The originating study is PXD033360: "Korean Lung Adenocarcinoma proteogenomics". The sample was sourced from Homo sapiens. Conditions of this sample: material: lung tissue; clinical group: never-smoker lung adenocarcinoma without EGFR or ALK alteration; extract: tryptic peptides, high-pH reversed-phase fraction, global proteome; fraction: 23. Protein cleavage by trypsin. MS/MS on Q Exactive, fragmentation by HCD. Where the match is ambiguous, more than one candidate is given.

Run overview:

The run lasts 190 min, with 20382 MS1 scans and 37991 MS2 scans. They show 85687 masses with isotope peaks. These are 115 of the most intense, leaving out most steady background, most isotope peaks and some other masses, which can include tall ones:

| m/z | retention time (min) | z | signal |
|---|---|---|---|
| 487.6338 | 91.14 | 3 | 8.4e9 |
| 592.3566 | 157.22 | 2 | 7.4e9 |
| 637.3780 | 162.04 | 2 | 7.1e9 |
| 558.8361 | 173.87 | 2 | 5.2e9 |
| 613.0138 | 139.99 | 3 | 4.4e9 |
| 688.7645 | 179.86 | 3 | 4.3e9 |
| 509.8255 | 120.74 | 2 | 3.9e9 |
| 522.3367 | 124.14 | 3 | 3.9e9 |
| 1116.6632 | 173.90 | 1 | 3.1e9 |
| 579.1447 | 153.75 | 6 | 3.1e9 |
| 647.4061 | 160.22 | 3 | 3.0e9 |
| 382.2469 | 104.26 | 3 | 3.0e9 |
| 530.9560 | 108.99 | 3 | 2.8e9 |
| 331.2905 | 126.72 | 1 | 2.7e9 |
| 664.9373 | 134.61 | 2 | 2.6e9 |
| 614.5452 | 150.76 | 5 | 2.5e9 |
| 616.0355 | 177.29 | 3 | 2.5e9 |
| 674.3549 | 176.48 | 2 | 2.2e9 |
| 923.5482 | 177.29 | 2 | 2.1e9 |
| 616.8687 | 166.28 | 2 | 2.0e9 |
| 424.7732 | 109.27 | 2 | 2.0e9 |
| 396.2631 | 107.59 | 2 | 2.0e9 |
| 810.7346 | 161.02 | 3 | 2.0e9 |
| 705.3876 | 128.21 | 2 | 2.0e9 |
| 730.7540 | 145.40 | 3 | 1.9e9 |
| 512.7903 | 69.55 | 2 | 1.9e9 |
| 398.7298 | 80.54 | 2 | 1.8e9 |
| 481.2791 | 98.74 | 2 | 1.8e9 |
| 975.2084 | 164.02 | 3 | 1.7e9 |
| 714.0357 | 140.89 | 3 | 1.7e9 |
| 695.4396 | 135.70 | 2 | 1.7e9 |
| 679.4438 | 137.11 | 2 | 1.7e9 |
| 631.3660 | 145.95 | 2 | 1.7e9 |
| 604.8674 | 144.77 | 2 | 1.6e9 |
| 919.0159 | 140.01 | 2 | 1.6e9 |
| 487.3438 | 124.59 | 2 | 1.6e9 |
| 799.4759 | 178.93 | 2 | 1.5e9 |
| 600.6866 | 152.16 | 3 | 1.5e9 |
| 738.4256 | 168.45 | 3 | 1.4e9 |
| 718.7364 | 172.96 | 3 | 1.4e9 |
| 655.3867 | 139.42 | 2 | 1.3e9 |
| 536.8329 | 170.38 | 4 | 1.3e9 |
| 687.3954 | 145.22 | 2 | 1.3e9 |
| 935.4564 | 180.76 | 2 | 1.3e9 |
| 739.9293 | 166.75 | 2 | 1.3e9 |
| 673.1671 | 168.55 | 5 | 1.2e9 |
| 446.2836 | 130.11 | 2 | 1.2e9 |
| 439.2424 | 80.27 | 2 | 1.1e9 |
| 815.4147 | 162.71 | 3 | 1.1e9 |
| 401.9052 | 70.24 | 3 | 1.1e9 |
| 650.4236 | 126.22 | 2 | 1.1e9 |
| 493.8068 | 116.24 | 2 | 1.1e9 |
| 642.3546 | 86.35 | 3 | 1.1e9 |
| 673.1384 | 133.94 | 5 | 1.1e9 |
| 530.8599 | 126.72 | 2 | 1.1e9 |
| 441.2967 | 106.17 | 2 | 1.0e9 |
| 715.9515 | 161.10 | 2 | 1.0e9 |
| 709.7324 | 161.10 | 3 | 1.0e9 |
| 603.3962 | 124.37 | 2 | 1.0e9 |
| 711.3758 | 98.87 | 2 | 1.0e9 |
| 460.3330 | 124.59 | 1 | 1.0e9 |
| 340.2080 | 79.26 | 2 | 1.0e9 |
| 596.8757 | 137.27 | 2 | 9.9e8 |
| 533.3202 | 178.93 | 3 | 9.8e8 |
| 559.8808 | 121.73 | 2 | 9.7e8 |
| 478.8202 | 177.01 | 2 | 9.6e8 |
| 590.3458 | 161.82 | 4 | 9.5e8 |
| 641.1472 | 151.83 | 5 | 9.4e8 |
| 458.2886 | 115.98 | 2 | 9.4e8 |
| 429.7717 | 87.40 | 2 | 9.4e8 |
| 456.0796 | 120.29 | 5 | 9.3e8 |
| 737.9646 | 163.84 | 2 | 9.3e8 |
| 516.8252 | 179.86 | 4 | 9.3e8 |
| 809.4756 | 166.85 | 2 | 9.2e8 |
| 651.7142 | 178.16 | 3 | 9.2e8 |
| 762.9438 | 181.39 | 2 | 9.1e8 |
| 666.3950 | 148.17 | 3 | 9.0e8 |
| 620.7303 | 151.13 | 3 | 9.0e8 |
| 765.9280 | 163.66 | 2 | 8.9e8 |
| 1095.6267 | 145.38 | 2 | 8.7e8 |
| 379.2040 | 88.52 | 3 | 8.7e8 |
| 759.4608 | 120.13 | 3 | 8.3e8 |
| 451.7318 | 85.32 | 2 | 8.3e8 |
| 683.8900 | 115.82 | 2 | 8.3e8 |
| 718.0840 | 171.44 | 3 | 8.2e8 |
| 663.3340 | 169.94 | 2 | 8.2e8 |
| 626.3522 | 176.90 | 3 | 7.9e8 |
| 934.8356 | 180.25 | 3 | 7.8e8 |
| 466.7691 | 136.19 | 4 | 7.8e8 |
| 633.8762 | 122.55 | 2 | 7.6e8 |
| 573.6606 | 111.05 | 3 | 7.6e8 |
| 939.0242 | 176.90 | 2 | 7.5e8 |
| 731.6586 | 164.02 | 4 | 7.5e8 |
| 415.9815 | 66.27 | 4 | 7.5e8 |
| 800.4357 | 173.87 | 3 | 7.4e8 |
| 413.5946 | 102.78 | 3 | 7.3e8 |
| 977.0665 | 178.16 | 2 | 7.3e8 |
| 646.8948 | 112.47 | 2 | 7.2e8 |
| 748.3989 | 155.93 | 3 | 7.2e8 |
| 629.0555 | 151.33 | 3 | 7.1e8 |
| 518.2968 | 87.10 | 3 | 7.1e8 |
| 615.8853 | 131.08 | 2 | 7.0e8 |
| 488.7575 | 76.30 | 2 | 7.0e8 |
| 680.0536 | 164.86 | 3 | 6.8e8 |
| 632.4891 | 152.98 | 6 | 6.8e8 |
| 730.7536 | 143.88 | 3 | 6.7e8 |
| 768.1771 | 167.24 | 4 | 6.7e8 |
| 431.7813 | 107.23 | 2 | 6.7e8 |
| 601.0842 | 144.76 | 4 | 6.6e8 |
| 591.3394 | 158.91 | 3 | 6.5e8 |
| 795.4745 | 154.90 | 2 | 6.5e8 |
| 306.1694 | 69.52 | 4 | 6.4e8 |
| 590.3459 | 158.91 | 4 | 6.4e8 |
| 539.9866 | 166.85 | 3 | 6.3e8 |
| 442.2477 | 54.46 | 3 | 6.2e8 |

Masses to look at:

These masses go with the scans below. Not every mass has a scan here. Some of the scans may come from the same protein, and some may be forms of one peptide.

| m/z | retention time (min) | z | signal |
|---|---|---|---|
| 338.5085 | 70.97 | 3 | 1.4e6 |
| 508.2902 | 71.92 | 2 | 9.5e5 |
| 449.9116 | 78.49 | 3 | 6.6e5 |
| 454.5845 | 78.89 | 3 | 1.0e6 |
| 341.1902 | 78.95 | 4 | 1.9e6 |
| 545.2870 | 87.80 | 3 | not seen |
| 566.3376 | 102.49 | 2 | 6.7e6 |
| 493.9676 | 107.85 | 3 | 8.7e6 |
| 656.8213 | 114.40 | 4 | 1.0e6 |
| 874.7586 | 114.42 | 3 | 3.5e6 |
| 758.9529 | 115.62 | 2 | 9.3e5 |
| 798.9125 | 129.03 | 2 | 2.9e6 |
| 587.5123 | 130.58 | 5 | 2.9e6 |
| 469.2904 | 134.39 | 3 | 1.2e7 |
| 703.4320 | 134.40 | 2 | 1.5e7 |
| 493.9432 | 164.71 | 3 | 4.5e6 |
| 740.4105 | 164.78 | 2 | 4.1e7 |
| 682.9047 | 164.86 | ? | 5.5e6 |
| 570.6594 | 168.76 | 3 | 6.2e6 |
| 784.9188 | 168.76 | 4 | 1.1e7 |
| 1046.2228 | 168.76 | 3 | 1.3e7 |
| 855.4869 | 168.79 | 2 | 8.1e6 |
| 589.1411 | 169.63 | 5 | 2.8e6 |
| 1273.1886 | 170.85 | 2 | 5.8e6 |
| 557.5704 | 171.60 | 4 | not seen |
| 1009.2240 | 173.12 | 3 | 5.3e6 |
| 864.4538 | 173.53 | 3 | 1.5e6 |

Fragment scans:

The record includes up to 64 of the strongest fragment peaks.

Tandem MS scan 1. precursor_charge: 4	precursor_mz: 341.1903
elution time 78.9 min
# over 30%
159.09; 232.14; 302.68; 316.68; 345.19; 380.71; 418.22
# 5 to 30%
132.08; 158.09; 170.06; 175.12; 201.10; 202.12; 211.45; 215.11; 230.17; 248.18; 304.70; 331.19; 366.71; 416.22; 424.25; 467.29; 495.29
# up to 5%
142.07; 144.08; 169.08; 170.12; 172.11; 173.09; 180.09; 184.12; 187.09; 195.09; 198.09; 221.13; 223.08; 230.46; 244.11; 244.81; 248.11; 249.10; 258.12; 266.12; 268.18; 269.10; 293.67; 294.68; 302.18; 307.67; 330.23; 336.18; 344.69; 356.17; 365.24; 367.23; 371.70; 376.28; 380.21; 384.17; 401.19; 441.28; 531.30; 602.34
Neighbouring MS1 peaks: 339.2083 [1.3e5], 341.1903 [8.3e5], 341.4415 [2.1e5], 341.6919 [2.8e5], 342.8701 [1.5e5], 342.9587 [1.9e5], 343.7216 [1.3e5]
Candidate: [TMT6plex]-HGAHGAALWGR
Confidence in the match: 0.99
Source protein: Nephronectin (NPNT, Q6UXI9)
Assigned peaks: b5(2+) = 345.19 | immonium W = 159.09 | b6(2+) = 380.71 | b4(2+) = 316.68 | y2 = 232.14 | y3 = 418.22 | b3 = 495.29 | y1 = 175.12 | b2 = 424.25 | intact tag = 230.17 | a3 = 467.29 | y3-NH3(2+) = 201.10 | b7(2+) = 416.22 | y1-NH3 = 158.09 | b4(3+) = 211.45 | y2-NH3 = 215.11 | y4 = 531.30 | b5-H2O(2+) = 336.18 | y3-NH3 = 401.19 | b1(2+) = 184.12 | b6-H2O(2+) = 371.70 | internal HG = 195.09 | b1 = 367.23 | internal GAH = 266.12 | b4-H2O(2+) = 307.67 | y5 = 602.34 | internal WG = 244.11 | b5(3+) = 230.46

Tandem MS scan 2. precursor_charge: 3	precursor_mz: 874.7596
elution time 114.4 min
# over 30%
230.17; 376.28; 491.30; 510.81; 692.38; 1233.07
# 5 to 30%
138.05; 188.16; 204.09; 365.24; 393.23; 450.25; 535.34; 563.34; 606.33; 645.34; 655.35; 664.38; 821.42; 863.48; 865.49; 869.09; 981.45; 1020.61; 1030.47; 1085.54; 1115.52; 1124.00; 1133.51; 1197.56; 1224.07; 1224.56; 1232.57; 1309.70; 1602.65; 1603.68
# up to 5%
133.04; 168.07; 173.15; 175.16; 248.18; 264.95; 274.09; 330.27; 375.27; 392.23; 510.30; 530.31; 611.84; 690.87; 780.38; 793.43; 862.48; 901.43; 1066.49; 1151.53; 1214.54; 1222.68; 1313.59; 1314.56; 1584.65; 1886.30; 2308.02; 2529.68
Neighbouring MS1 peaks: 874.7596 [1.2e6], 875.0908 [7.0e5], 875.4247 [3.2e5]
Candidate: [TMT6plex]-YGLEEC[Carbamidomethyl]TC[Carbamidomethyl]ASSDGK[TMT6plex]DDK[TMT6plex]
Confidence in the match: 0.99
Source protein: Disintegrin and metalloproteinase domain-containing protein 10 (ADAM10, O14672)
Assigned peaks: intact tag = 230.17 | y5(2+) = 510.81 | y1 = 376.28 | y2 = 491.30 | b4 = 692.38 | b3 = 563.34 | b12 = 1602.65 | b5 = 821.42 | b1 = 393.23 | b2 = 450.25 | y14(2+) = 1030.47 | b6 = 981.45 | a1 = 365.24 | parent-NH3(3+) = 869.09 | y8(2+) = 655.35 | y5 = 1020.61 | b16(2+) = 1124.00 | y8 = 1309.70 | y16(2+) = 1115.52 | y3 = 606.33 | a4 = 664.38 | internal DGK[TMT6plex]D = 645.34 | a3 = 535.34 | y9(2+) = 690.87 | y12(2+) = 901.43 | b15(2+) = 1066.49 | y7 = 1222.68 | a5 = 793.43 | internal DGK[TMT6plex] = 530.31 | b12-H2O = 1584.65 | y7(2+) = 611.84 | immonium C(cam) = 133.04

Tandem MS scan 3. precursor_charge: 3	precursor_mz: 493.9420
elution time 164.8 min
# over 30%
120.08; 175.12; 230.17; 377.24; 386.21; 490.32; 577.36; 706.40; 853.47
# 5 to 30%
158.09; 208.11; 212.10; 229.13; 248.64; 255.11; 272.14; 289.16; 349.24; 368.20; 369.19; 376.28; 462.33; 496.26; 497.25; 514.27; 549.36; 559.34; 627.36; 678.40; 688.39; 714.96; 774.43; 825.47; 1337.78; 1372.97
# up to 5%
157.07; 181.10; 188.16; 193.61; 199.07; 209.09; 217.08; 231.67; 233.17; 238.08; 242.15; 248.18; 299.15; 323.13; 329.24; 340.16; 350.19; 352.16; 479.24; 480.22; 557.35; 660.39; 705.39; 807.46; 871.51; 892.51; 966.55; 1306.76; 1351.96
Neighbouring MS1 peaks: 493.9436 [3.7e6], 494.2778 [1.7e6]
Candidate: [TMT6plex]-FISEFLQPNR
Confidence in the match: 0.99
Source protein: 2'-5'-oligoadenylate synthase 3 (OAS3, Q9Y6K5)
Assigned peaks: b4 = 706.40 | y3 = 386.21 | immonium F = 120.08 | b1 = 377.24 | intact tag = 230.17 | b5 = 853.47 | b3 = 577.36 | y1 = 175.12 | b2 = 490.32 | a4 = 678.40 | y4 = 514.27 | y4-NH3 = 497.25 | b3-H2O = 559.34 | y5 = 627.36 | y3-NH3 = 369.19 | y2-NH3 = 272.14 | a5 = 825.47 | b4-H2O = 688.39 | a1 = 349.24 | y4-H2O = 496.26 | internal PN = 212.10 | y2 = 289.16 | a2 = 462.33 | y1-NH3 = 158.09 | y3-H2O = 368.20 | a3 = 549.36 | y6 = 774.43 | y3(2+) = 193.61 | internal SE-H2O = 199.07 | internal LQ = 242.15 | internal QPN = 340.16 | b6 = 966.55 | internal SE = 217.08

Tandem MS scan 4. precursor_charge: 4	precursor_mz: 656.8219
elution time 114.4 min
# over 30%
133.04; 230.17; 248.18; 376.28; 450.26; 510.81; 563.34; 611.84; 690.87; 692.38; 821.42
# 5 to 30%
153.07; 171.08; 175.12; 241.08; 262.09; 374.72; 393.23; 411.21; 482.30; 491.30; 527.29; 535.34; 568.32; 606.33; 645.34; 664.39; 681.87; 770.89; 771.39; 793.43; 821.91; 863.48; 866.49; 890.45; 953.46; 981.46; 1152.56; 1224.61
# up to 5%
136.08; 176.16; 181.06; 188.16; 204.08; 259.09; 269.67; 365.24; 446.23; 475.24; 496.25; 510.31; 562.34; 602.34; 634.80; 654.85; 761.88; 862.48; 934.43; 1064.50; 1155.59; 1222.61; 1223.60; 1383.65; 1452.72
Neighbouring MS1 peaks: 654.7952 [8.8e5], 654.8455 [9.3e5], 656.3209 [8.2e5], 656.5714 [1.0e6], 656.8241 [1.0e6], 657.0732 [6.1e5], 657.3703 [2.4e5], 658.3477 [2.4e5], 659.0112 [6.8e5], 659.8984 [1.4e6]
Candidate: [TMT6plex]-YGLEEC[Carbamidomethyl]TC[Carbamidomethyl]ASSDGK[TMT6plex]DDK[TMT6plex] via the M+2 peak
Confidence in the match: 0.99
Source protein: Disintegrin and metalloproteinase domain-containing protein 10 (ADAM10, O14672)
Assigned peaks: b4 = 692.38 | b5 = 821.42 | b3 = 563.34 | intact tag = 230.17 | y5(2+) = 510.81 | y1 = 376.28 | y9(2+) = 690.87 | b2 = 450.26 | immonium C(cam) = 133.04 | y7(2+) = 611.84 | y10(2+) isotope = 771.39 | y10(2+) = 770.89 | a3 = 535.34 | b1 = 393.23 | y2 = 491.30 | a4 = 664.39 | b6 = 981.46 | y6(2+) = 568.32 | a5 = 793.43 | y3 = 606.33 | a6 = 953.46 | y9-H2O(2+) = 681.87 | internal DGK[TMT6plex]D = 645.34 | internal C[Carbamidomethyl]T = 262.09 | internal EE-H2O = 241.08 | y4(2+) = 482.30 | internal EE = 259.09 | a1 = 365.24 | y10-H2O(2+) = 761.88 | immonium Y = 136.08

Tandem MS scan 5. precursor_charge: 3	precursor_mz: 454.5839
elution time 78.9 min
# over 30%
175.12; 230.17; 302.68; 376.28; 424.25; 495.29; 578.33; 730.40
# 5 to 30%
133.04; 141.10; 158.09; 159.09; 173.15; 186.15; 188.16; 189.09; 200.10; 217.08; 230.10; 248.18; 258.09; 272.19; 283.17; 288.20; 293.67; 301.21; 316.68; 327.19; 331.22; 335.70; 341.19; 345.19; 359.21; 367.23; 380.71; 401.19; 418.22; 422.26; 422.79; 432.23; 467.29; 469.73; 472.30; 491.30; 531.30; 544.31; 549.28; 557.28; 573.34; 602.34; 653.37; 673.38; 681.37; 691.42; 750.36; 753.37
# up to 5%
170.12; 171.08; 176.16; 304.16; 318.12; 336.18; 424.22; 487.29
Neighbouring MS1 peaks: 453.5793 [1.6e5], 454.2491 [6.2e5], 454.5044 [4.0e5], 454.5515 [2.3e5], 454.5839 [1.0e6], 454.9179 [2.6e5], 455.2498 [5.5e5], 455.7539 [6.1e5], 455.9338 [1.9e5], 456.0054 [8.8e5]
Same neutral mass as scan 1, in a different charge state and at about the same time. Recurring here: scan 1's b3, b4(2+), b5(2+), b6(2+), y1, y3, y4 and y5.
Candidate: [TMT6plex]-HGAHGAALWGR
Confidence in the match: 0.99
Source protein: Nephronectin (NPNT, Q6UXI9)
Assigned peaks: intact tag = 230.17 | b3 = 495.29 | y7 = 730.40 | y1 = 175.12 | b2 = 424.25 | b5(2+) = 345.19 | a3 = 467.29 | y5 = 602.34 | b4(2+) = 316.68 | immonium W = 159.09 | b6(2+) = 380.71 | b1 = 367.23 | y1-NH3 = 158.09 | y6 = 673.38 | y3-NH3 = 401.19 | y3 = 418.22 | y4 = 531.30 | internal GAA = 200.10 | b5-H2O(2+) = 336.18

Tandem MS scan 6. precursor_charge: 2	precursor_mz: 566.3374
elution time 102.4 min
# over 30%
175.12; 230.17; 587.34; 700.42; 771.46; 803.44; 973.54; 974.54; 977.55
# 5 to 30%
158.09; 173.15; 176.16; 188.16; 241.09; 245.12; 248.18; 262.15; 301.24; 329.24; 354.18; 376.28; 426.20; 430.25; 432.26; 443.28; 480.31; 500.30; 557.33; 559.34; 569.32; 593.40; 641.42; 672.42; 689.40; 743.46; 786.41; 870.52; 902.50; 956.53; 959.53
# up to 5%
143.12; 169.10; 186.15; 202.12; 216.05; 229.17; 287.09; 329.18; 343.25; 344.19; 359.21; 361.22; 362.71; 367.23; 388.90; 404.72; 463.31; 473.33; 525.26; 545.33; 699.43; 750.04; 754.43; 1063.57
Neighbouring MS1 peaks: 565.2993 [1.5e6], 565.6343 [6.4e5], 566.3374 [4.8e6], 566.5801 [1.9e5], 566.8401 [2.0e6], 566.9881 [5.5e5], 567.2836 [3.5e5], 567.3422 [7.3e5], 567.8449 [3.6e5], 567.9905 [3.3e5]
Candidate: [TMT6plex]-VNGSLAVSR
Confidence in the match: 0.99
Source protein: Protein phosphatase 1A (PPM1A, P35813) (or a close relative)
Assigned peaks: intact tag = 230.17 | b6 = 771.46 | b5 = 700.42 | y1 = 175.12 | y8 = 803.44 | b4 = 587.34 | a1 = 301.24 | b1 = 329.24 | y2-NH3 = 245.12 | parent-H2O(2+) = 557.33 | y1-NH3 = 158.09 | b7 = 870.52 | y7 = 689.40 | a5 = 672.42 | a4 = 559.34 | y8-NH3 = 786.41 | b2 = 443.28 | b4-H2O = 569.32 | b3 = 500.30 | y2 = 262.15 | a6 = 743.46 | y4 = 432.26 | internal GSLA = 329.18 | b6-NH3 = 754.43 | y3 = 361.22 | y3-NH3 = 344.19

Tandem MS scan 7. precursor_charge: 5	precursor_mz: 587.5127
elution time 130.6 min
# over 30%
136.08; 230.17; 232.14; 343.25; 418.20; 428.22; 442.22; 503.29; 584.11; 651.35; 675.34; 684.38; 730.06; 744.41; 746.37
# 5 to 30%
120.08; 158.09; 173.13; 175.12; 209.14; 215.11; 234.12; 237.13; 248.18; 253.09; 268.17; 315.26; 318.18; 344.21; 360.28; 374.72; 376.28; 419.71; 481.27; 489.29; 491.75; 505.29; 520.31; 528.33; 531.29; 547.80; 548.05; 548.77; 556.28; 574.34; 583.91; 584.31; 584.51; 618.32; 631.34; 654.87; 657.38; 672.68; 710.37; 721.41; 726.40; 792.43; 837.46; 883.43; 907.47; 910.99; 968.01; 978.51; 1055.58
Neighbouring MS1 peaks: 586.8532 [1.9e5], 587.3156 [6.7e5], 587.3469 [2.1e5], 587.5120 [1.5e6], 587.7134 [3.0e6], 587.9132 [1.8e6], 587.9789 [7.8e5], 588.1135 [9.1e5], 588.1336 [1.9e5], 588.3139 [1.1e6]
Candidate: [TMT6plex]-LC[Carbamidomethyl]QDHVNFPERPRPGLLGSIGEGR
Confidence in the match: 0.99
Source protein: Isoform 2 of Proto-oncogene c-Rel (REL, Q04864-2)
Assigned peaks: b4 = 746.37 | y2 = 232.14 | y4 = 418.20 | intact tag = 230.17 | y19(3+) = 684.38 | b5(2+) = 442.22 | y7 = 675.34 | y18(3+) = 651.35 | b1 = 343.25 | b2 = 503.29 | y20(3+) = 730.06 | parent-NH3(5+) = 584.11 | parent-NH3(5+) isotope = 584.31 | y16-NH3(2+) = 837.46 | immonium F = 120.08 | y1 = 175.12 | b7(2+) = 548.77 | y1-NH3 = 158.09 | b3 = 631.34 | parent-H2O(5+) = 583.91 | y11 = 1055.58 | y13(2+) = 654.87 | y5 = 531.29 | b6(2+) = 491.75 | a1 = 315.26 | y2-NH3 = 215.11 | internal HV-CO = 209.14 | internal HV = 237.13 | y6 = 618.32 | y18-NH3(2+) = 968.01 | y17-NH3(2+) = 910.99 | b5 = 883.43 | parent-NH3(5+) 2nd isotope = 584.51 | internal PGL = 268.17 | internal DH = 253.09

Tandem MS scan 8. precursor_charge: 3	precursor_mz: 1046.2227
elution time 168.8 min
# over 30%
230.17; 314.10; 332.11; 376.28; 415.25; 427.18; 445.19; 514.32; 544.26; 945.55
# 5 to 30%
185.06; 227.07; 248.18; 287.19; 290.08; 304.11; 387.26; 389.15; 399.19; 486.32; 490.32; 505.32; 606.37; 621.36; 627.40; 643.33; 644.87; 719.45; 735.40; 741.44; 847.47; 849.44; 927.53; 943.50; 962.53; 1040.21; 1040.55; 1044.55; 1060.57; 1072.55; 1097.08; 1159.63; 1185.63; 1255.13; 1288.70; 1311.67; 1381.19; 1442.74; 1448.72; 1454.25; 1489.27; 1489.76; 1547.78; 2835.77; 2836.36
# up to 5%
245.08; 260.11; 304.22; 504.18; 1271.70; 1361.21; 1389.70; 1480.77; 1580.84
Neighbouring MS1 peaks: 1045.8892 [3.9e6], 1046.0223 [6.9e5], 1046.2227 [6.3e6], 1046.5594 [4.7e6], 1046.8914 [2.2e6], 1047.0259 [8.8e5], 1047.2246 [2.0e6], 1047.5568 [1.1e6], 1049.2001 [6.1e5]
Candidate: [TMT6plex]-GQVLNSDELQELYEGLRLNNMNK[TMT6plex] via the M+1 peak
Confidence in the match: 0.99
Source protein: Pyridoxal kinase (PDXK, O00764)
Assigned peaks: internal SDE-H2O = 314.10 | intact tag = 230.17 | internal SDEL = 445.19 | y1 = 376.28 | internal SDE = 332.11 | b2 = 415.25 | b3 = 514.32 | parent-NH3(3+) isotope = 1040.55 | b7 = 943.50 | b8 = 1072.55 | b4 = 627.40 | a3 = 486.32 | y9(2+) = 644.87 | b1 = 287.19 | b5 = 741.44 | y16(2+) = 1097.08 | a2 = 387.26 | b9 = 1185.63 | parent-NH3(3+) = 1040.21 | y12(2+) = 847.47 | y2 = 490.32 | y6 = 962.53 | y5 = 849.44 | y4 = 735.40 | y20(2+) = 1311.67 | y19(2+) = 1255.13 | b11 = 1442.74 | y3 = 621.36 | a8 = 1044.55 | y21(2+) = 1361.21 | y9-NH3 = 1271.70 | y11 = 1580.84

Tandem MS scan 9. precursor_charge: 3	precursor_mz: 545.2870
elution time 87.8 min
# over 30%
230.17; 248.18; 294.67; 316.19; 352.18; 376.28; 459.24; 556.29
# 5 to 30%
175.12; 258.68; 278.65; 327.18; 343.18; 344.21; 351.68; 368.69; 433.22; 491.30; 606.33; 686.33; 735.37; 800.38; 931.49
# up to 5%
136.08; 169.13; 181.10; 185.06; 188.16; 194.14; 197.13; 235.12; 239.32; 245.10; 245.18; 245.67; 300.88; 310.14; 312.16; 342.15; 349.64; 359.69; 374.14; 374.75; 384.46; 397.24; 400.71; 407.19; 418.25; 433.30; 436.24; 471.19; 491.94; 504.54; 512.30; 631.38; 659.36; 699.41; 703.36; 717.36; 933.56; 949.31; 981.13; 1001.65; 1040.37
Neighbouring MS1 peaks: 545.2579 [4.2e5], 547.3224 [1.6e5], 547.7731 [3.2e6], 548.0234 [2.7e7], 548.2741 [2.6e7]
Candidate: [TMT6plex]-RSDDPVEDDK[TMT6plex]
Confidence in the match: 0.90
Source protein: RNA-binding region-containing protein 3 (RNPC3, Q96LT9)
Assigned peaks: b4(2+) = 352.18 | b3(2+) = 294.67 | intact tag = 230.17 | y1 = 376.28 | y6 = 931.49 | b4-NH3 = 686.33 | y4 = 735.37 | y2 = 491.30 | y3 = 606.33 | b4-H2O(2+) = 343.18 | b5(2+) = 400.71 | b4 = 703.36 | y4-H2O = 717.36

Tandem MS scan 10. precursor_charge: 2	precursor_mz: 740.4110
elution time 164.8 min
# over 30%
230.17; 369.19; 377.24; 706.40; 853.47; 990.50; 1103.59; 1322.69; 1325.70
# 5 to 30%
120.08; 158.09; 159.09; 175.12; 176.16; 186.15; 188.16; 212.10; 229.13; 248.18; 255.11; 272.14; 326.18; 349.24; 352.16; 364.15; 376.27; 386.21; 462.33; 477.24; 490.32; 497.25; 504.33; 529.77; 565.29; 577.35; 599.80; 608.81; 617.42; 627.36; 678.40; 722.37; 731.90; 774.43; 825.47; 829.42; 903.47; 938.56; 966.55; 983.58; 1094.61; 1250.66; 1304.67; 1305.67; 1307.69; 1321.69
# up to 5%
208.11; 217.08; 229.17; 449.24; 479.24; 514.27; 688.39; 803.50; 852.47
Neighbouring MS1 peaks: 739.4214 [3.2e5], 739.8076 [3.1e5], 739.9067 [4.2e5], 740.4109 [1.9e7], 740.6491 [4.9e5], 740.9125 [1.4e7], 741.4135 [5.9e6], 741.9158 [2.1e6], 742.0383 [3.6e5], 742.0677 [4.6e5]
Same neutral mass as scan 3, at another charge and at about the same time. Recurring here: that scan's b4, b5, b6, y1, y3, y4, y5 and y6.
Candidate: [TMT6plex]-FISEFLQPNR
Confidence in the match: 0.99
Source protein: 2'-5'-oligoadenylate synthase 3 (OAS3, Q9Y6K5)
Assigned peaks: intact tag = 230.17 | b5 = 853.47 | b4 = 706.40 | b1 = 377.24 | y3-NH3 = 369.19 | y8 = 990.50 | y9 = 1103.59 | y3 = 386.21 | y1 = 175.12 | b2 = 490.32 | a1 = 349.24 | y6 = 774.43 | b6 = 966.55 | immonium F = 120.08 | b7 = 1094.61 | internal PN = 212.10 | y2-NH3 = 272.14 | a5 = 825.47 | b3 = 577.35 | a4 = 678.40 | internal SEF = 364.15 | internal ISEF = 477.24 | a2 = 462.33 | y7 = 903.47 | y1-NH3 = 158.09 | y5 = 627.36 | parent-NH3(2+) = 731.90 | y4-NH3 = 497.25 | a6 = 938.56 | y4 = 514.27 | internal SE = 217.08 | b4-H2O = 688.39

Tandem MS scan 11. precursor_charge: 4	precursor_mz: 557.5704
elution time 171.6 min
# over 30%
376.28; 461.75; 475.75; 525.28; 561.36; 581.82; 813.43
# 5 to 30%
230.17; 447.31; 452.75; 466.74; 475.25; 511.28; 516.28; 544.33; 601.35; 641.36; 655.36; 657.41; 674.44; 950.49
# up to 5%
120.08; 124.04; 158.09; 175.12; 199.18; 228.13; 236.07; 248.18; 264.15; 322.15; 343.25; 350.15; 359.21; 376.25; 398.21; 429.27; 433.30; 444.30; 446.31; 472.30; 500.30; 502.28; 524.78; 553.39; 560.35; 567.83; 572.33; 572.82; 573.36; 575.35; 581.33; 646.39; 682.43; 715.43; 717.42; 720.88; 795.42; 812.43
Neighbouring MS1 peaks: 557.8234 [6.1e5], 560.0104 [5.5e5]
Candidate: [TMT6plex]-AQATPDHVLFMLLNAK[TMT6plex]
Confidence in the match: 0.99
Source protein: Disco-interacting protein 2 homolog B (DIP2B, Q9P265)
Assigned peaks: b7(2+) = 475.75 | b8(2+) = 525.28 | b9(2+) = 581.82 | y3 = 561.36 | y1 = 376.28 | b6 = 813.43 | y2 = 447.31 | b10(2+) = 655.36 | intact tag = 230.17 | b4 = 601.35 | y3-NH3 = 544.33 | b7-H2O(2+) = 466.74 | y4-NH3 = 657.41 | y4 = 674.44 | b8-H2O(2+) = 516.28 | b7 = 950.49 | b3 = 500.30 | immonium F = 120.08 | b9-H2O(2+) = 572.82 | b2 = 429.27 | internal PDH = 350.15 | b11(2+) = 720.88 | a4 = 573.36 | internal LN = 228.13 | b6-H2O = 795.42

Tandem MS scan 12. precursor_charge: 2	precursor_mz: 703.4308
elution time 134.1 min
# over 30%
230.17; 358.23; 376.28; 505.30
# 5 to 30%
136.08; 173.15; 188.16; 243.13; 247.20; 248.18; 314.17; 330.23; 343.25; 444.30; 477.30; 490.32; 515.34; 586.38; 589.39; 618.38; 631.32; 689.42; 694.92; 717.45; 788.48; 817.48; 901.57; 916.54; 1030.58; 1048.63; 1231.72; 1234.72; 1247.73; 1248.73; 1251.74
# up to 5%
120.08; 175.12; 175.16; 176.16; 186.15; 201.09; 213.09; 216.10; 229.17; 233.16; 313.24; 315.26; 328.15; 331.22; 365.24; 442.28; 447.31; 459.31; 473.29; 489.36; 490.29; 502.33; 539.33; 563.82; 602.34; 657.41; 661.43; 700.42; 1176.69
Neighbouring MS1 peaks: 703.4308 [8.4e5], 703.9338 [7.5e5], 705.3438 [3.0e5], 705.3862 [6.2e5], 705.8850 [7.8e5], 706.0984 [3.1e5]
Candidate: [TMT6plex]-QFLAQVNK[TMT6plex]
Confidence in the match: 0.99
Source protein: 2'-5'-oligoadenylate synthase 3 (OAS3, Q9Y6K5)
Assigned peaks: intact tag = 230.17 | y1 = 376.28 | b1 = 358.23 | b2 = 505.30 | y2 = 490.32 | b4 = 689.42 | b3 = 618.38 | a1 = 330.23 | y5 = 788.48 | b5 = 817.48 | y3 = 589.39 | y4 = 717.45 | a2 = 477.30 | y7 = 1048.63 | y6 = 901.57 | parent-NH3(2+) = 694.92 | b7 = 1030.58 | b6 = 916.54 | immonium F = 120.08 | y2-NH3 = 473.29 | y4-NH3 = 700.42 | a4 = 661.43

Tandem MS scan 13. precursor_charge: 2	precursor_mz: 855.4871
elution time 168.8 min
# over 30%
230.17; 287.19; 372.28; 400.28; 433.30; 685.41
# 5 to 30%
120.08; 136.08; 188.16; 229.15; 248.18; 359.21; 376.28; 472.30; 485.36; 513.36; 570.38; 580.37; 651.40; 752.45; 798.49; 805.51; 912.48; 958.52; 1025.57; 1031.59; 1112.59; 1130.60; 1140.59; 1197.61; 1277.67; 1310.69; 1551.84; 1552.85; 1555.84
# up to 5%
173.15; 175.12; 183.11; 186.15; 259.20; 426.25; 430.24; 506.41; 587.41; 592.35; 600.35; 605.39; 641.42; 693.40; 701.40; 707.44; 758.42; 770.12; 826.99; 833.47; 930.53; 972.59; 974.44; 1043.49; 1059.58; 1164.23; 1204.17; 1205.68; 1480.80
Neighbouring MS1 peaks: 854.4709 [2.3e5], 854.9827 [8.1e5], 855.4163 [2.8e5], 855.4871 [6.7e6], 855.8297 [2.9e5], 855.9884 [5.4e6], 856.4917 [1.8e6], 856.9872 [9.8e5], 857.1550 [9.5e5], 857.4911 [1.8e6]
Candidate: [TMT6plex]-GLIGDLC[Carbamidomethyl]TAFGK[TMT6plex]
Confidence in the match: 0.99
Source protein: Importin subunit beta-1 (KPNB1, Q14974)
Assigned peaks: intact tag = 230.17 | b5 = 685.41 | b2 = 400.28 | b1 = 287.19 | y2 = 433.30 | a2 = 372.28 | y7 = 1025.57 | b3 = 513.36 | y1 = 376.28 | y3 = 580.37 | y9 = 1197.61 | y5 = 752.45 | y6 = 912.48 | y4 = 651.40 | immonium F = 120.08 | a3 = 485.36 | b7 = 958.52 | b6 = 798.49 | y10 = 1310.69 | b9 = 1130.60 | b4 = 570.38 | b10 = 1277.67 | y8 = 1140.59 | b9-H2O = 1112.59 | b8 = 1059.58 | a1 = 259.20 | a7 = 930.53

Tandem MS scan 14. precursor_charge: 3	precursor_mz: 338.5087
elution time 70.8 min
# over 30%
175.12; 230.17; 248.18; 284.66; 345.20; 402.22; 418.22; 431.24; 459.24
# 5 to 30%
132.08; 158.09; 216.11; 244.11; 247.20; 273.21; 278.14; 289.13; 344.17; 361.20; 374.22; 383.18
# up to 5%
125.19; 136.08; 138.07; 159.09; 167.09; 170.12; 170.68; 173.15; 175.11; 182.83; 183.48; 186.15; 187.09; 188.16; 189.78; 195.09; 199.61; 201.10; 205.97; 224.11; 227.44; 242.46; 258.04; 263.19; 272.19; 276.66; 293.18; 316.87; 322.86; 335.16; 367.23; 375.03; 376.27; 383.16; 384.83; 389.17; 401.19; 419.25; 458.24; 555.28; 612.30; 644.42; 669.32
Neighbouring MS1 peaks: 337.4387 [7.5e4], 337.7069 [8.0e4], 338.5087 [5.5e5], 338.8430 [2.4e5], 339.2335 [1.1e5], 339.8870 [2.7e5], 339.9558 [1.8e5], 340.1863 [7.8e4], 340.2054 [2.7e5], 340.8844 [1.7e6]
Candidate: [TMT6plex]-N[Deamidated]GGHGWR
Confidence in the match: 0.99
Source protein: Nephronectin (NPNT, Q6UXI9)
Assigned peaks: y3 = 418.22 | b3 = 459.24 | a3 = 431.24 | y1 = 175.12 | intact tag = 230.17 | b2 = 402.22 | b1 = 345.20 | y4(2+) = 278.14 | internal GW = 244.11 | internal GW-CO = 216.11 | y1-NH3 = 158.09 | a2 = 374.22 | y2 = 361.20 | y2-NH3 = 344.17 | immonium W = 159.09 | y4 = 555.28 | y6 = 669.32 | internal GH = 195.09 | internal GH-CO = 167.09 | y6(2+) = 335.16 | y5 = 612.30 | y3-NH3 = 401.19 | y3-NH3(2+) = 201.10

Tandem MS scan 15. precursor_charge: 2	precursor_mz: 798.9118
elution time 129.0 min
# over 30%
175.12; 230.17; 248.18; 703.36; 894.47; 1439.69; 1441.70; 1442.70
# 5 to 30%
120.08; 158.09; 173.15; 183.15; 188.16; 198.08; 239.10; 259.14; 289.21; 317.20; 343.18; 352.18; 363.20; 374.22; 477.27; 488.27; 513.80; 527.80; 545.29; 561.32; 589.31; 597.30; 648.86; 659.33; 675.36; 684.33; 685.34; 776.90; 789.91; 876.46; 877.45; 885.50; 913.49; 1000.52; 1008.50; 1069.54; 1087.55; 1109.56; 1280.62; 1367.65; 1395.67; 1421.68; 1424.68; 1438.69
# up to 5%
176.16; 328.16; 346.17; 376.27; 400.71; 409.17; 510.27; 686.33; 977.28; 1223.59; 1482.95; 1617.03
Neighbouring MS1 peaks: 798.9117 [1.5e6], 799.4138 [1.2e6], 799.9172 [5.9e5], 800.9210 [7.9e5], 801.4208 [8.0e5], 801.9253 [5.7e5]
Candidate: [TMT6plex]-SGNTNPLSSFSTR
Confidence in the match: 0.99
Source protein: Isoform 2 of Proto-oncogene c-Rel (REL, Q04864-2) (or a close relative)
Assigned peaks: b5 = 703.36 | intact tag = 230.17 | y8 = 894.47 | y1 = 175.12 | parent-H2O(2+) = 789.91 | y12 = 1280.62 | b1 = 317.20 | b4 = 589.31 | b3 = 488.27 | y6 = 684.33 | y9 = 1008.50 | a5 = 675.36 | a1 = 289.21 | a4 = 561.32 | immonium F = 120.08 | b9-H2O = 1069.54 | b8 = 1000.52 | a7 = 885.50 | b2 = 374.22 | b7 = 913.49 | y2-NH3 = 259.14 | b9 = 1087.55 | y1-NH3 = 158.09 | y8-NH3 = 877.45 | y5 = 597.30 | y10 = 1109.56 | b5-H2O = 685.34 | y3 = 363.20 | y8-H2O = 876.46 | y11 = 1223.59 | y3-NH3 = 346.17 | b5-NH3 = 686.33 | internal SSFS = 409.17 | y4 = 510.27

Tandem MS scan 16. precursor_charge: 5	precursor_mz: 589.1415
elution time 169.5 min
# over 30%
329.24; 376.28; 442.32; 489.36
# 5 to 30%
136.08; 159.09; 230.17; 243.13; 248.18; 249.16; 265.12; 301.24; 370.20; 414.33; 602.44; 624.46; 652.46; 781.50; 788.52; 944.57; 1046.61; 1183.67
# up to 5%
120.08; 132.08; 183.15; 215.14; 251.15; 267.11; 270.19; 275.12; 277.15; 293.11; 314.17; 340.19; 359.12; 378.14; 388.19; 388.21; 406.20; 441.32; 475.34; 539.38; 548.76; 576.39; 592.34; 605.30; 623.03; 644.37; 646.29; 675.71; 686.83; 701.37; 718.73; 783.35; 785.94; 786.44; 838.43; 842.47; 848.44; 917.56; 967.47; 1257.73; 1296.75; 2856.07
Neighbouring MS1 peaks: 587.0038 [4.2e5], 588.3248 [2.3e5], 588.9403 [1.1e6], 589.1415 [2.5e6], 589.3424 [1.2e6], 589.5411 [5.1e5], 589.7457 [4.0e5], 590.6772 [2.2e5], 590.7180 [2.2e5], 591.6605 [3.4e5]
Candidate: [TMT6plex]-VIPLEYLEAIHHLHEEWLIK[TMT6plex] via the M+1 peak
Confidence in the match: 0.99
Source protein: Thymidine kinase 2, mitochondrial (TK2, O00142)
Assigned peaks: b2 = 442.32 | y1 = 376.28 | y2 = 489.36 | b1 = 329.24 | immonium Y = 136.08 | intact tag = 230.17 | b5 = 781.50 | immonium W = 159.09 | b4 = 652.46 | y3 = 602.44 | a1 = 301.24 | internal LE = 243.13 | internal YL-CO = 249.16 | internal EY-CO = 265.12 | y4 = 788.52 | b6 = 944.57 | y7 = 1183.67 | a2 = 414.33 | a4 = 624.46 | y6 = 1046.61 | internal IH = 251.15 | y5 = 917.56 | internal LEY = 406.20 | y8 = 1296.75 | y10(2+) isotope = 786.44 | internal LE-CO = 215.14 | internal PLE = 340.19 | internal IHH = 388.21 | y10(2+) = 785.94 | internal HE = 267.11 | internal YL = 277.15 | internal HH = 275.12 | y7(2+) = 592.34 | internal LEY-H2O = 388.19 | internal LEA = 314.17 | internal EY = 293.11 | b3 = 539.38 | b9 = 1257.73

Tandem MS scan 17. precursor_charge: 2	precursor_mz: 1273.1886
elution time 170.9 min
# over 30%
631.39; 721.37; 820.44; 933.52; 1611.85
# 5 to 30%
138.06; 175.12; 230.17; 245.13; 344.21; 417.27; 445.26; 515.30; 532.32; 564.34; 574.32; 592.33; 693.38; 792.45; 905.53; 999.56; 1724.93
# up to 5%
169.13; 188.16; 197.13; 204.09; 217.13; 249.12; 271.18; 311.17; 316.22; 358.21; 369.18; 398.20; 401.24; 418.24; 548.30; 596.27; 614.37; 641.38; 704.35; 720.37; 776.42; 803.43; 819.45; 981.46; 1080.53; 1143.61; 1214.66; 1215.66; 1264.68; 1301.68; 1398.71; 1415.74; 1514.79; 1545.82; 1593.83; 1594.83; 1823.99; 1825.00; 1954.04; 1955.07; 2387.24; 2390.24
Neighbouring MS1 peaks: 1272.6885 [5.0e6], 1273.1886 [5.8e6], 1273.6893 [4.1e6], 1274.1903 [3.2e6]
Candidate: [TMT6plex]-NTFEVIPVNSAGSPVGDVPFIR via the M+1 peak
Confidence in the match: 0.99
Source protein: Disco-interacting protein 2 homolog B (DIP2B, Q9P265)
Assigned peaks: b4 = 721.37 | b5 = 820.44 | y5 = 631.39 | y16 = 1611.85 | b6 = 933.52 | y4 = 532.32 | b2 = 445.26 | intact tag = 230.17 | a4 = 693.38 | b1 = 344.21 | b3 = 592.33 | a5 = 792.45 | y1 = 175.12 | y4-NH3 = 515.30 | y17 = 1724.93 | a3 = 564.34 | a2 = 417.27 | y9 = 999.56 | a6 = 905.53 | internal PF = 245.13 | b3-H2O = 574.32 | internal PVGD = 369.18 | internal PV-CO = 169.13 | a1 = 316.22 | y14 = 1415.74 | y18 isotope = 1825.00 | y11 = 1143.61 | y16-NH3 = 1594.83 | y5-NH3 = 614.37 | b4-NH3 = 704.35 | y13 = 1301.68 | y18 = 1823.99 | internal PVN = 311.17 | y12 isotope = 1215.66 | internal PF-CO = 217.13 | y2-NH3 = 271.18 | b13 = 1545.82 | y12 = 1214.66 | internal TF = 249.12 | internal PFI = 358.21 | y15 = 1514.79 | y16-H2O = 1593.83 | internal PV = 197.13 | y3-NH3 = 418.24 | y14-NH3 = 1398.71 | internal PVNS = 398.20

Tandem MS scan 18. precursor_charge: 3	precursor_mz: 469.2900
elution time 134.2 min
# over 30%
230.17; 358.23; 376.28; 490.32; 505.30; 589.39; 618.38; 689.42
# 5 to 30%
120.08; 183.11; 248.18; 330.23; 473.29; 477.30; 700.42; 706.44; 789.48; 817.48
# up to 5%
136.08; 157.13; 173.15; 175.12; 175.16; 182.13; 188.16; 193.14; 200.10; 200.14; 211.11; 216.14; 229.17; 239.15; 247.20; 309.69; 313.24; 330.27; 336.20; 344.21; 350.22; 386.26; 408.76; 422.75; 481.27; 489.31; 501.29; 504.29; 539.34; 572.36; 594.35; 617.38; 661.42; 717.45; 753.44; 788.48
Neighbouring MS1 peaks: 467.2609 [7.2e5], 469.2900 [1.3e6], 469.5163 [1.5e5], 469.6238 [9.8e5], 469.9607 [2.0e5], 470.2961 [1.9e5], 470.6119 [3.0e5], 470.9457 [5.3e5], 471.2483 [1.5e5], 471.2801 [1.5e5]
Same neutral mass as scan 12, in a different charge state and at about the same time. Recurring here: scan 12's b3, b4, b5, y1, y2, y3, y4 and y5.
Candidate: [TMT6plex]-QFLAQVNK[TMT6plex]
Confidence in the match: 0.99
Source protein: 2'-5'-oligoadenylate synthase 3 (OAS3, Q9Y6K5)
Assigned peaks: b2 = 505.30 | y2 = 490.32 | b3 = 618.38 | b1 = 358.23 | intact tag = 230.17 | y1 = 376.28 | b4 = 689.42 | y3 = 589.39 | a2 = 477.30 | b5 = 817.48 | immonium F = 120.08 | y2-NH3 = 473.29 | a1 = 330.23 | y4-NH3 = 700.42 | a5 = 789.48 | internal AQ = 200.10 | a4 = 661.42 | y4 = 717.45 | y3-NH3 = 572.36 | y5 = 788.48

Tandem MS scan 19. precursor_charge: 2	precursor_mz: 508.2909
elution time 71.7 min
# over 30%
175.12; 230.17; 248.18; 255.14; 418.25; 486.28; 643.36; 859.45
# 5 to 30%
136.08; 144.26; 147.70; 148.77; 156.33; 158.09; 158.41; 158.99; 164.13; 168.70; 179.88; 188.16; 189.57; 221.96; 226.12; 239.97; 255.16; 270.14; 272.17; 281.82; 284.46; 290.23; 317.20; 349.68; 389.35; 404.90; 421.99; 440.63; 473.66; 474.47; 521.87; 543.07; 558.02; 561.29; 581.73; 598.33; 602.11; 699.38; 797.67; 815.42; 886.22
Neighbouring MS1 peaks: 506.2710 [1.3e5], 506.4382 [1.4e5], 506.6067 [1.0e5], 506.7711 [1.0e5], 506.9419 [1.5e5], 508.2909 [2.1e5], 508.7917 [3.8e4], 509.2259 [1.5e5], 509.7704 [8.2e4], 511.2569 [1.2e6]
Candidate: [TMT6plex]-STPQTPR
Confidence in the match: 0.95
Source protein: GAS2-like protein 1 (GAS2L1, Q99501)
Assigned peaks: intact tag = 230.17 | b2 = 418.25 | b4 = 643.36 | y2-NH3 = 255.14 | y1 = 175.12 | y5 = 598.33 | y2 = 272.17 | y6 = 699.38 | b1 = 317.20 | y1-NH3 = 158.09

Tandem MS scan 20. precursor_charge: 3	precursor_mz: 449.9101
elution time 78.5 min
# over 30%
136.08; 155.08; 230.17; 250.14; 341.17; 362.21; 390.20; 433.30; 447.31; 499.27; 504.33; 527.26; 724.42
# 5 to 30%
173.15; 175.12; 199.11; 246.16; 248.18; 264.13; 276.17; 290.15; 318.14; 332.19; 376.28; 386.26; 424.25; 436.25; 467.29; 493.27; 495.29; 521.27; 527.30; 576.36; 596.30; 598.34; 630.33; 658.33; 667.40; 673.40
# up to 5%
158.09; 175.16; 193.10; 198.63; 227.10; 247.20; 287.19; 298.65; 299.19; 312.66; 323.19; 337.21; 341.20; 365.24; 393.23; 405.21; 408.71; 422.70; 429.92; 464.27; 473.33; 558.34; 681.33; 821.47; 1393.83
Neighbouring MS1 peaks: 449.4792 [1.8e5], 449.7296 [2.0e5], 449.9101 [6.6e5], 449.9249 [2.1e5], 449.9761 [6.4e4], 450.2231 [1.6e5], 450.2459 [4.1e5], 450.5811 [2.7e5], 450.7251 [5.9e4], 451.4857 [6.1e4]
Candidate: [TMT6plex]-C[Carbamidomethyl]HPGYAGK[TMT6plex]
Confidence in the match: 0.90
Source protein: Nephronectin (NPNT, Q6UXI9)
Assigned peaks: b2 = 527.26 | b1 = 390.20 | intact tag = 230.17 | y3 = 504.33 | y2 = 433.30 | a2 = 499.27 | y5 = 724.42 | a1 = 362.21 | internal PG = 155.08 | b4(2+) = 341.17 | immonium Y = 136.08 | y1 = 376.28 | y4 = 667.40 | internal PGY = 318.14 | b2(2+) = 264.13 | b3(2+) = 312.66 | y6 = 821.47 | b4 = 681.33 | b5(2+) = 422.70

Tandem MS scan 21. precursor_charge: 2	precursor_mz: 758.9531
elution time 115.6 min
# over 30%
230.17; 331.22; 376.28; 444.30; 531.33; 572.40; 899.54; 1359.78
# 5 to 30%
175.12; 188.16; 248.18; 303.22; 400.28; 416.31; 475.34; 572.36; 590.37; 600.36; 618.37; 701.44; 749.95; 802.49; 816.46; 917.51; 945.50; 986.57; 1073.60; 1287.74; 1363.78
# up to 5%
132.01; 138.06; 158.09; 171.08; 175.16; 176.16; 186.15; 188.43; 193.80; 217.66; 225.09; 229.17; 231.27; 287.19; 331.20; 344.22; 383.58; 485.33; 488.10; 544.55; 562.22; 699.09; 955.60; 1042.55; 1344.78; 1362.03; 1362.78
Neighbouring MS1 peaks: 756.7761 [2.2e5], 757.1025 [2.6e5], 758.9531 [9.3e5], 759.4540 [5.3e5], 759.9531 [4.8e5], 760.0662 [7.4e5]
Candidate: [TMT6plex]-TLSSPTEPVK[TMT6plex]
Confidence in the match: 0.99
Source protein: Proteasome subunit beta type-10 (PSMB10, P40306)
Assigned peaks: y3 = 572.40 | intact tag = 230.17 | y1 = 376.28 | b3 = 531.33 | b1 = 331.22 | y6 = 899.54 | b2 = 444.30 | b7 = 945.50 | b4 = 618.37 | y8 = 1073.60 | y7 = 986.57 | b4-H2O = 600.36 | a1 = 303.22 | a2 = 416.31 | parent-H2O(2+) = 749.95 | b6 = 816.46 | y5 = 802.49 | a4 = 590.37 | y4 = 701.44 | y2 = 475.34 | a7 = 917.51 | b8 = 1042.55

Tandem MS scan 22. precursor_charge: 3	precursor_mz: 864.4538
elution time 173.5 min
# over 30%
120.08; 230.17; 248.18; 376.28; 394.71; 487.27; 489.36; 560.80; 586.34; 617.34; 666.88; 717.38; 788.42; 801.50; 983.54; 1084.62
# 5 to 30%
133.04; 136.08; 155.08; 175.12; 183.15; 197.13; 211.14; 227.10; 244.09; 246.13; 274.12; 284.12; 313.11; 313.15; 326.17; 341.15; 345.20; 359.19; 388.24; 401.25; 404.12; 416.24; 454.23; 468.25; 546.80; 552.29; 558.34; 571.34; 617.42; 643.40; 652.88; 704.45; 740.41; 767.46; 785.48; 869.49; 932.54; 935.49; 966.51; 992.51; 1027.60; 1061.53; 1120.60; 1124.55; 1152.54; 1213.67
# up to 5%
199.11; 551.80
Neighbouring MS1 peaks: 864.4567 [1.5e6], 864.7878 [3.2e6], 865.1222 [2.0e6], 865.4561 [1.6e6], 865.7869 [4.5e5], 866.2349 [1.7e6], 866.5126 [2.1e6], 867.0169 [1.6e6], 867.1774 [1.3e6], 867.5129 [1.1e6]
Candidate: [TMT6plex]-DAAVMAFGC[Carbamidomethyl]ILEGPEPSQLK[TMT6plex]
Confidence in the match: 0.90
Source protein: Importin subunit beta-1 (KPNB1, Q14974)
Assigned peaks: b6 = 788.42 | y5 = 801.50 | b4 = 586.34 | b5 = 717.38 | y1 = 376.28 | immonium F = 120.08 | intact tag = 230.17 | y2 = 489.36 | y8 = 1084.62 | b3 = 487.27 | y7 = 1027.60 | b7 = 935.49 | b9 = 1152.54 | b8 = 992.51 | y5(2+) = 401.25 | internal PE = 227.10 | y4 = 704.45 | internal C[Carbamidomethyl]I-CO = 246.13 | y3 = 617.42 | internal C[Carbamidomethyl]I = 274.12 | immonium C(cam) = 133.04 | internal GP = 155.08 | b1 = 345.20 | a9 = 1124.55 | a4 = 558.34 | internal PSQ = 313.15 | b2 = 416.24 | internal EGP = 284.12 | a2 = 388.24 | y9 = 1213.67 | internal PE-CO = 199.11

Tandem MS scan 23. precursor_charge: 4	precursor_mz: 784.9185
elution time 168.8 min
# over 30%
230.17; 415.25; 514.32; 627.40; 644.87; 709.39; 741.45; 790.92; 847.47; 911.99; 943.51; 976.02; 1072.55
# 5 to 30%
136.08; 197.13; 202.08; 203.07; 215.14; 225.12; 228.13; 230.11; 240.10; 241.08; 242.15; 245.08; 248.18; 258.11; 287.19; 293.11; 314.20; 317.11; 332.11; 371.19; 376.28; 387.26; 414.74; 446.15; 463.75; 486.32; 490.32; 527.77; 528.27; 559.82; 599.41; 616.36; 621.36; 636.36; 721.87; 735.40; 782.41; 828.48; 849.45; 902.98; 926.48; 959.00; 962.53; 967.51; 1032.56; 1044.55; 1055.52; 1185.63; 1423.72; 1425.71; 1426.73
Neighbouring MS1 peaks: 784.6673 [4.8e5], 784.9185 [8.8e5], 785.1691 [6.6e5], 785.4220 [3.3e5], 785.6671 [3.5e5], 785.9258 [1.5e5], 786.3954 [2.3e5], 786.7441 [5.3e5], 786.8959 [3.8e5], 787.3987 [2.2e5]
Candidate: [TMT6plex]-GQVLNSDELQELYEGLRLNNMNK[TMT6plex] via the M+1 peak
Confidence in the match: 0.99
Source protein: Pyridoxal kinase (PDXK, O00764)
Assigned peaks: b3 = 514.32 | b8 = 1072.55 | b4 = 627.40 | y11(2+) = 790.92 | y9(2+) = 644.87 | b2 = 415.25 | b7 = 943.51 | intact tag = 230.17 | b5 = 741.45 | y12(2+) = 847.47 | y10(2+) = 709.39 | y13(2+) = 911.99 | y14(2+) = 976.02 | y1 = 376.28 | y2 = 490.32 | a3 = 486.32 | b9 = 1185.63 | internal QE = 258.11 | y14-NH3(2+) = 967.51 | immonium Y = 136.08 | a8 = 1044.55 | b6 = 828.48 | internal DE = 245.08 | internal LQ = 242.15 | internal ELQ = 371.19 | internal SDE = 332.11 | y4 = 735.40 | a2 = 387.26 | y7(2+) = 559.82 | y5 = 849.45 | y3 = 621.36 | y15(2+) = 1032.56 | y13-H2O(2+) = 902.98 | y6 = 962.53 | internal NS = 202.08 | internal QV = 228.13 | a4 = 599.41 | y11-NH3(2+) = 782.41 | b7-NH3 = 926.48 | internal YE = 293.11 | b8-NH3 = 1055.52 | internal SD = 203.07 | y8(2+) = 616.36 | internal QE-H2O = 240.10 | b11-NH3 isotope = 1426.73 | b1 = 287.19 | internal NSDE = 446.15 | b11-NH3 = 1425.71 | internal NSD = 317.11 | y9-NH3(2+) = 636.36 | internal QE-CO = 230.11

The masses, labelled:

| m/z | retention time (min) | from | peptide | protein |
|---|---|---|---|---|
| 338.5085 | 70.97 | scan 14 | [TMT6plex]-N[Deamidated]GGHGWR | NPNT |
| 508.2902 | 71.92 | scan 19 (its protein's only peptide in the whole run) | [TMT6plex]-STPQTPR | GAS2L1 (rests on one peptide) |
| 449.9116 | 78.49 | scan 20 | [TMT6plex]-C[Carbamidomethyl]HPGYAGK[TMT6plex] | NPNT |
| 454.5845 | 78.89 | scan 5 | [TMT6plex]-HGAHGAALWGR | NPNT |
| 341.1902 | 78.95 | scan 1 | [TMT6plex]-HGAHGAALWGR | NPNT |
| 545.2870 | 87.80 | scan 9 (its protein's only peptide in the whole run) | [TMT6plex]-RSDDPVEDDK[TMT6plex] | RNPC3 (rests on one peptide) |
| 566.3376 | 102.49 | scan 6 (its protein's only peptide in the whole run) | [TMT6plex]-VNGSLAVSR | PPM1A (or a close relative) (rests on one peptide) |
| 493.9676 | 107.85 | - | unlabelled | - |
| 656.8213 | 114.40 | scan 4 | [TMT6plex]-YGLEEC[Carbamidomethyl]TC[Carbamidomethyl]ASSDGK[TMT6plex]DDK[TMT6plex] via the M+2 peak | ADAM10 |
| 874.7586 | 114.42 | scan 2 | [TMT6plex]-YGLEEC[Carbamidomethyl]TC[Carbamidomethyl]ASSDGK[TMT6plex]DDK[TMT6plex] | ADAM10 |
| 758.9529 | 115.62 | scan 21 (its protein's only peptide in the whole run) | [TMT6plex]-TLSSPTEPVK[TMT6plex] | PSMB10 (rests on one peptide) |
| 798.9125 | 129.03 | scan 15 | [TMT6plex]-SGNTNPLSSFSTR | REL (or a close relative) |
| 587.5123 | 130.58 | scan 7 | [TMT6plex]-LC[Carbamidomethyl]QDHVNFPERPRPGLLGSIGEGR | REL |
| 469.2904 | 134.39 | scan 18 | [TMT6plex]-QFLAQVNK[TMT6plex] | OAS3 |
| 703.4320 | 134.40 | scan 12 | [TMT6plex]-QFLAQVNK[TMT6plex] | OAS3 |
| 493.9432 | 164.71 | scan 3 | [TMT6plex]-FISEFLQPNR | OAS3 |
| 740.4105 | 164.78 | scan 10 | [TMT6plex]-FISEFLQPNR | OAS3 |
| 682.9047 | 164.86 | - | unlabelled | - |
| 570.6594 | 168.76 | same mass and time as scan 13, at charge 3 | [TMT6plex]-GLIGDLC[Carbamidomethyl]TAFGK[TMT6plex] | KPNB1 |
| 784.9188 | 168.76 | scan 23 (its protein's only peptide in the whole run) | [TMT6plex]-GQVLNSDELQELYEGLRLNNMNK[TMT6plex] via the M+1 peak | PDXK (rests on one peptide) |
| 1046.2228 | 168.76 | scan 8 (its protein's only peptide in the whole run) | [TMT6plex]-GQVLNSDELQELYEGLRLNNMNK[TMT6plex] via the M+1 peak | PDXK (rests on one peptide) |
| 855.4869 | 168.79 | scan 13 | [TMT6plex]-GLIGDLC[Carbamidomethyl]TAFGK[TMT6plex] | KPNB1 |
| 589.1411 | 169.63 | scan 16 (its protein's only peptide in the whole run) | [TMT6plex]-VIPLEYLEAIHHLHEEWLIK[TMT6plex] via the M+1 peak | TK2 (rests on one peptide) |
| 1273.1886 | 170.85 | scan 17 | [TMT6plex]-NTFEVIPVNSAGSPVGDVPFIR via the M+1 peak | DIP2B |
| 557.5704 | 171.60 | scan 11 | [TMT6plex]-AQATPDHVLFMLLNAK[TMT6plex] | DIP2B |
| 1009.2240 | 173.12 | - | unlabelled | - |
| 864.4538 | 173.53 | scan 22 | [TMT6plex]-DAAVMAFGC[Carbamidomethyl]ILEGPEPSQLK[TMT6plex] | KPNB1 |

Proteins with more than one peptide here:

- Scans 1, 5, 14 and 20: 3 peptides of Nephronectin (NPNT, Q6UXI9). These scans cover residues 77-84 and 504-521 of its 565 residues.
- Scans 3, 10, 12 and 18: 2 peptides of 2'-5'-oligoadenylate synthase 3 (OAS3, Q9Y6K5). These scans cover residues 758-775 of its 1087 residues.
- Scans 7 and 15: 2 peptides of Isoform 2 of Proto-oncogene c-Rel (REL, Q04864-2). These scans cover residues 303-326 and 390-402 of its 587 residues. 1 of the peptides could also come from a close relative.
- Scans 11 and 17: 2 peptides of Disco-interacting protein 2 homolog B (DIP2B, Q9P265). These scans cover residues 772-793 and 999-1014 of its 1576 residues.
- Scans 13 and 22: 2 peptides of Importin subunit beta-1 (KPNB1, Q14974). These scans cover residues 384-403 and 820-831 of its 876 residues.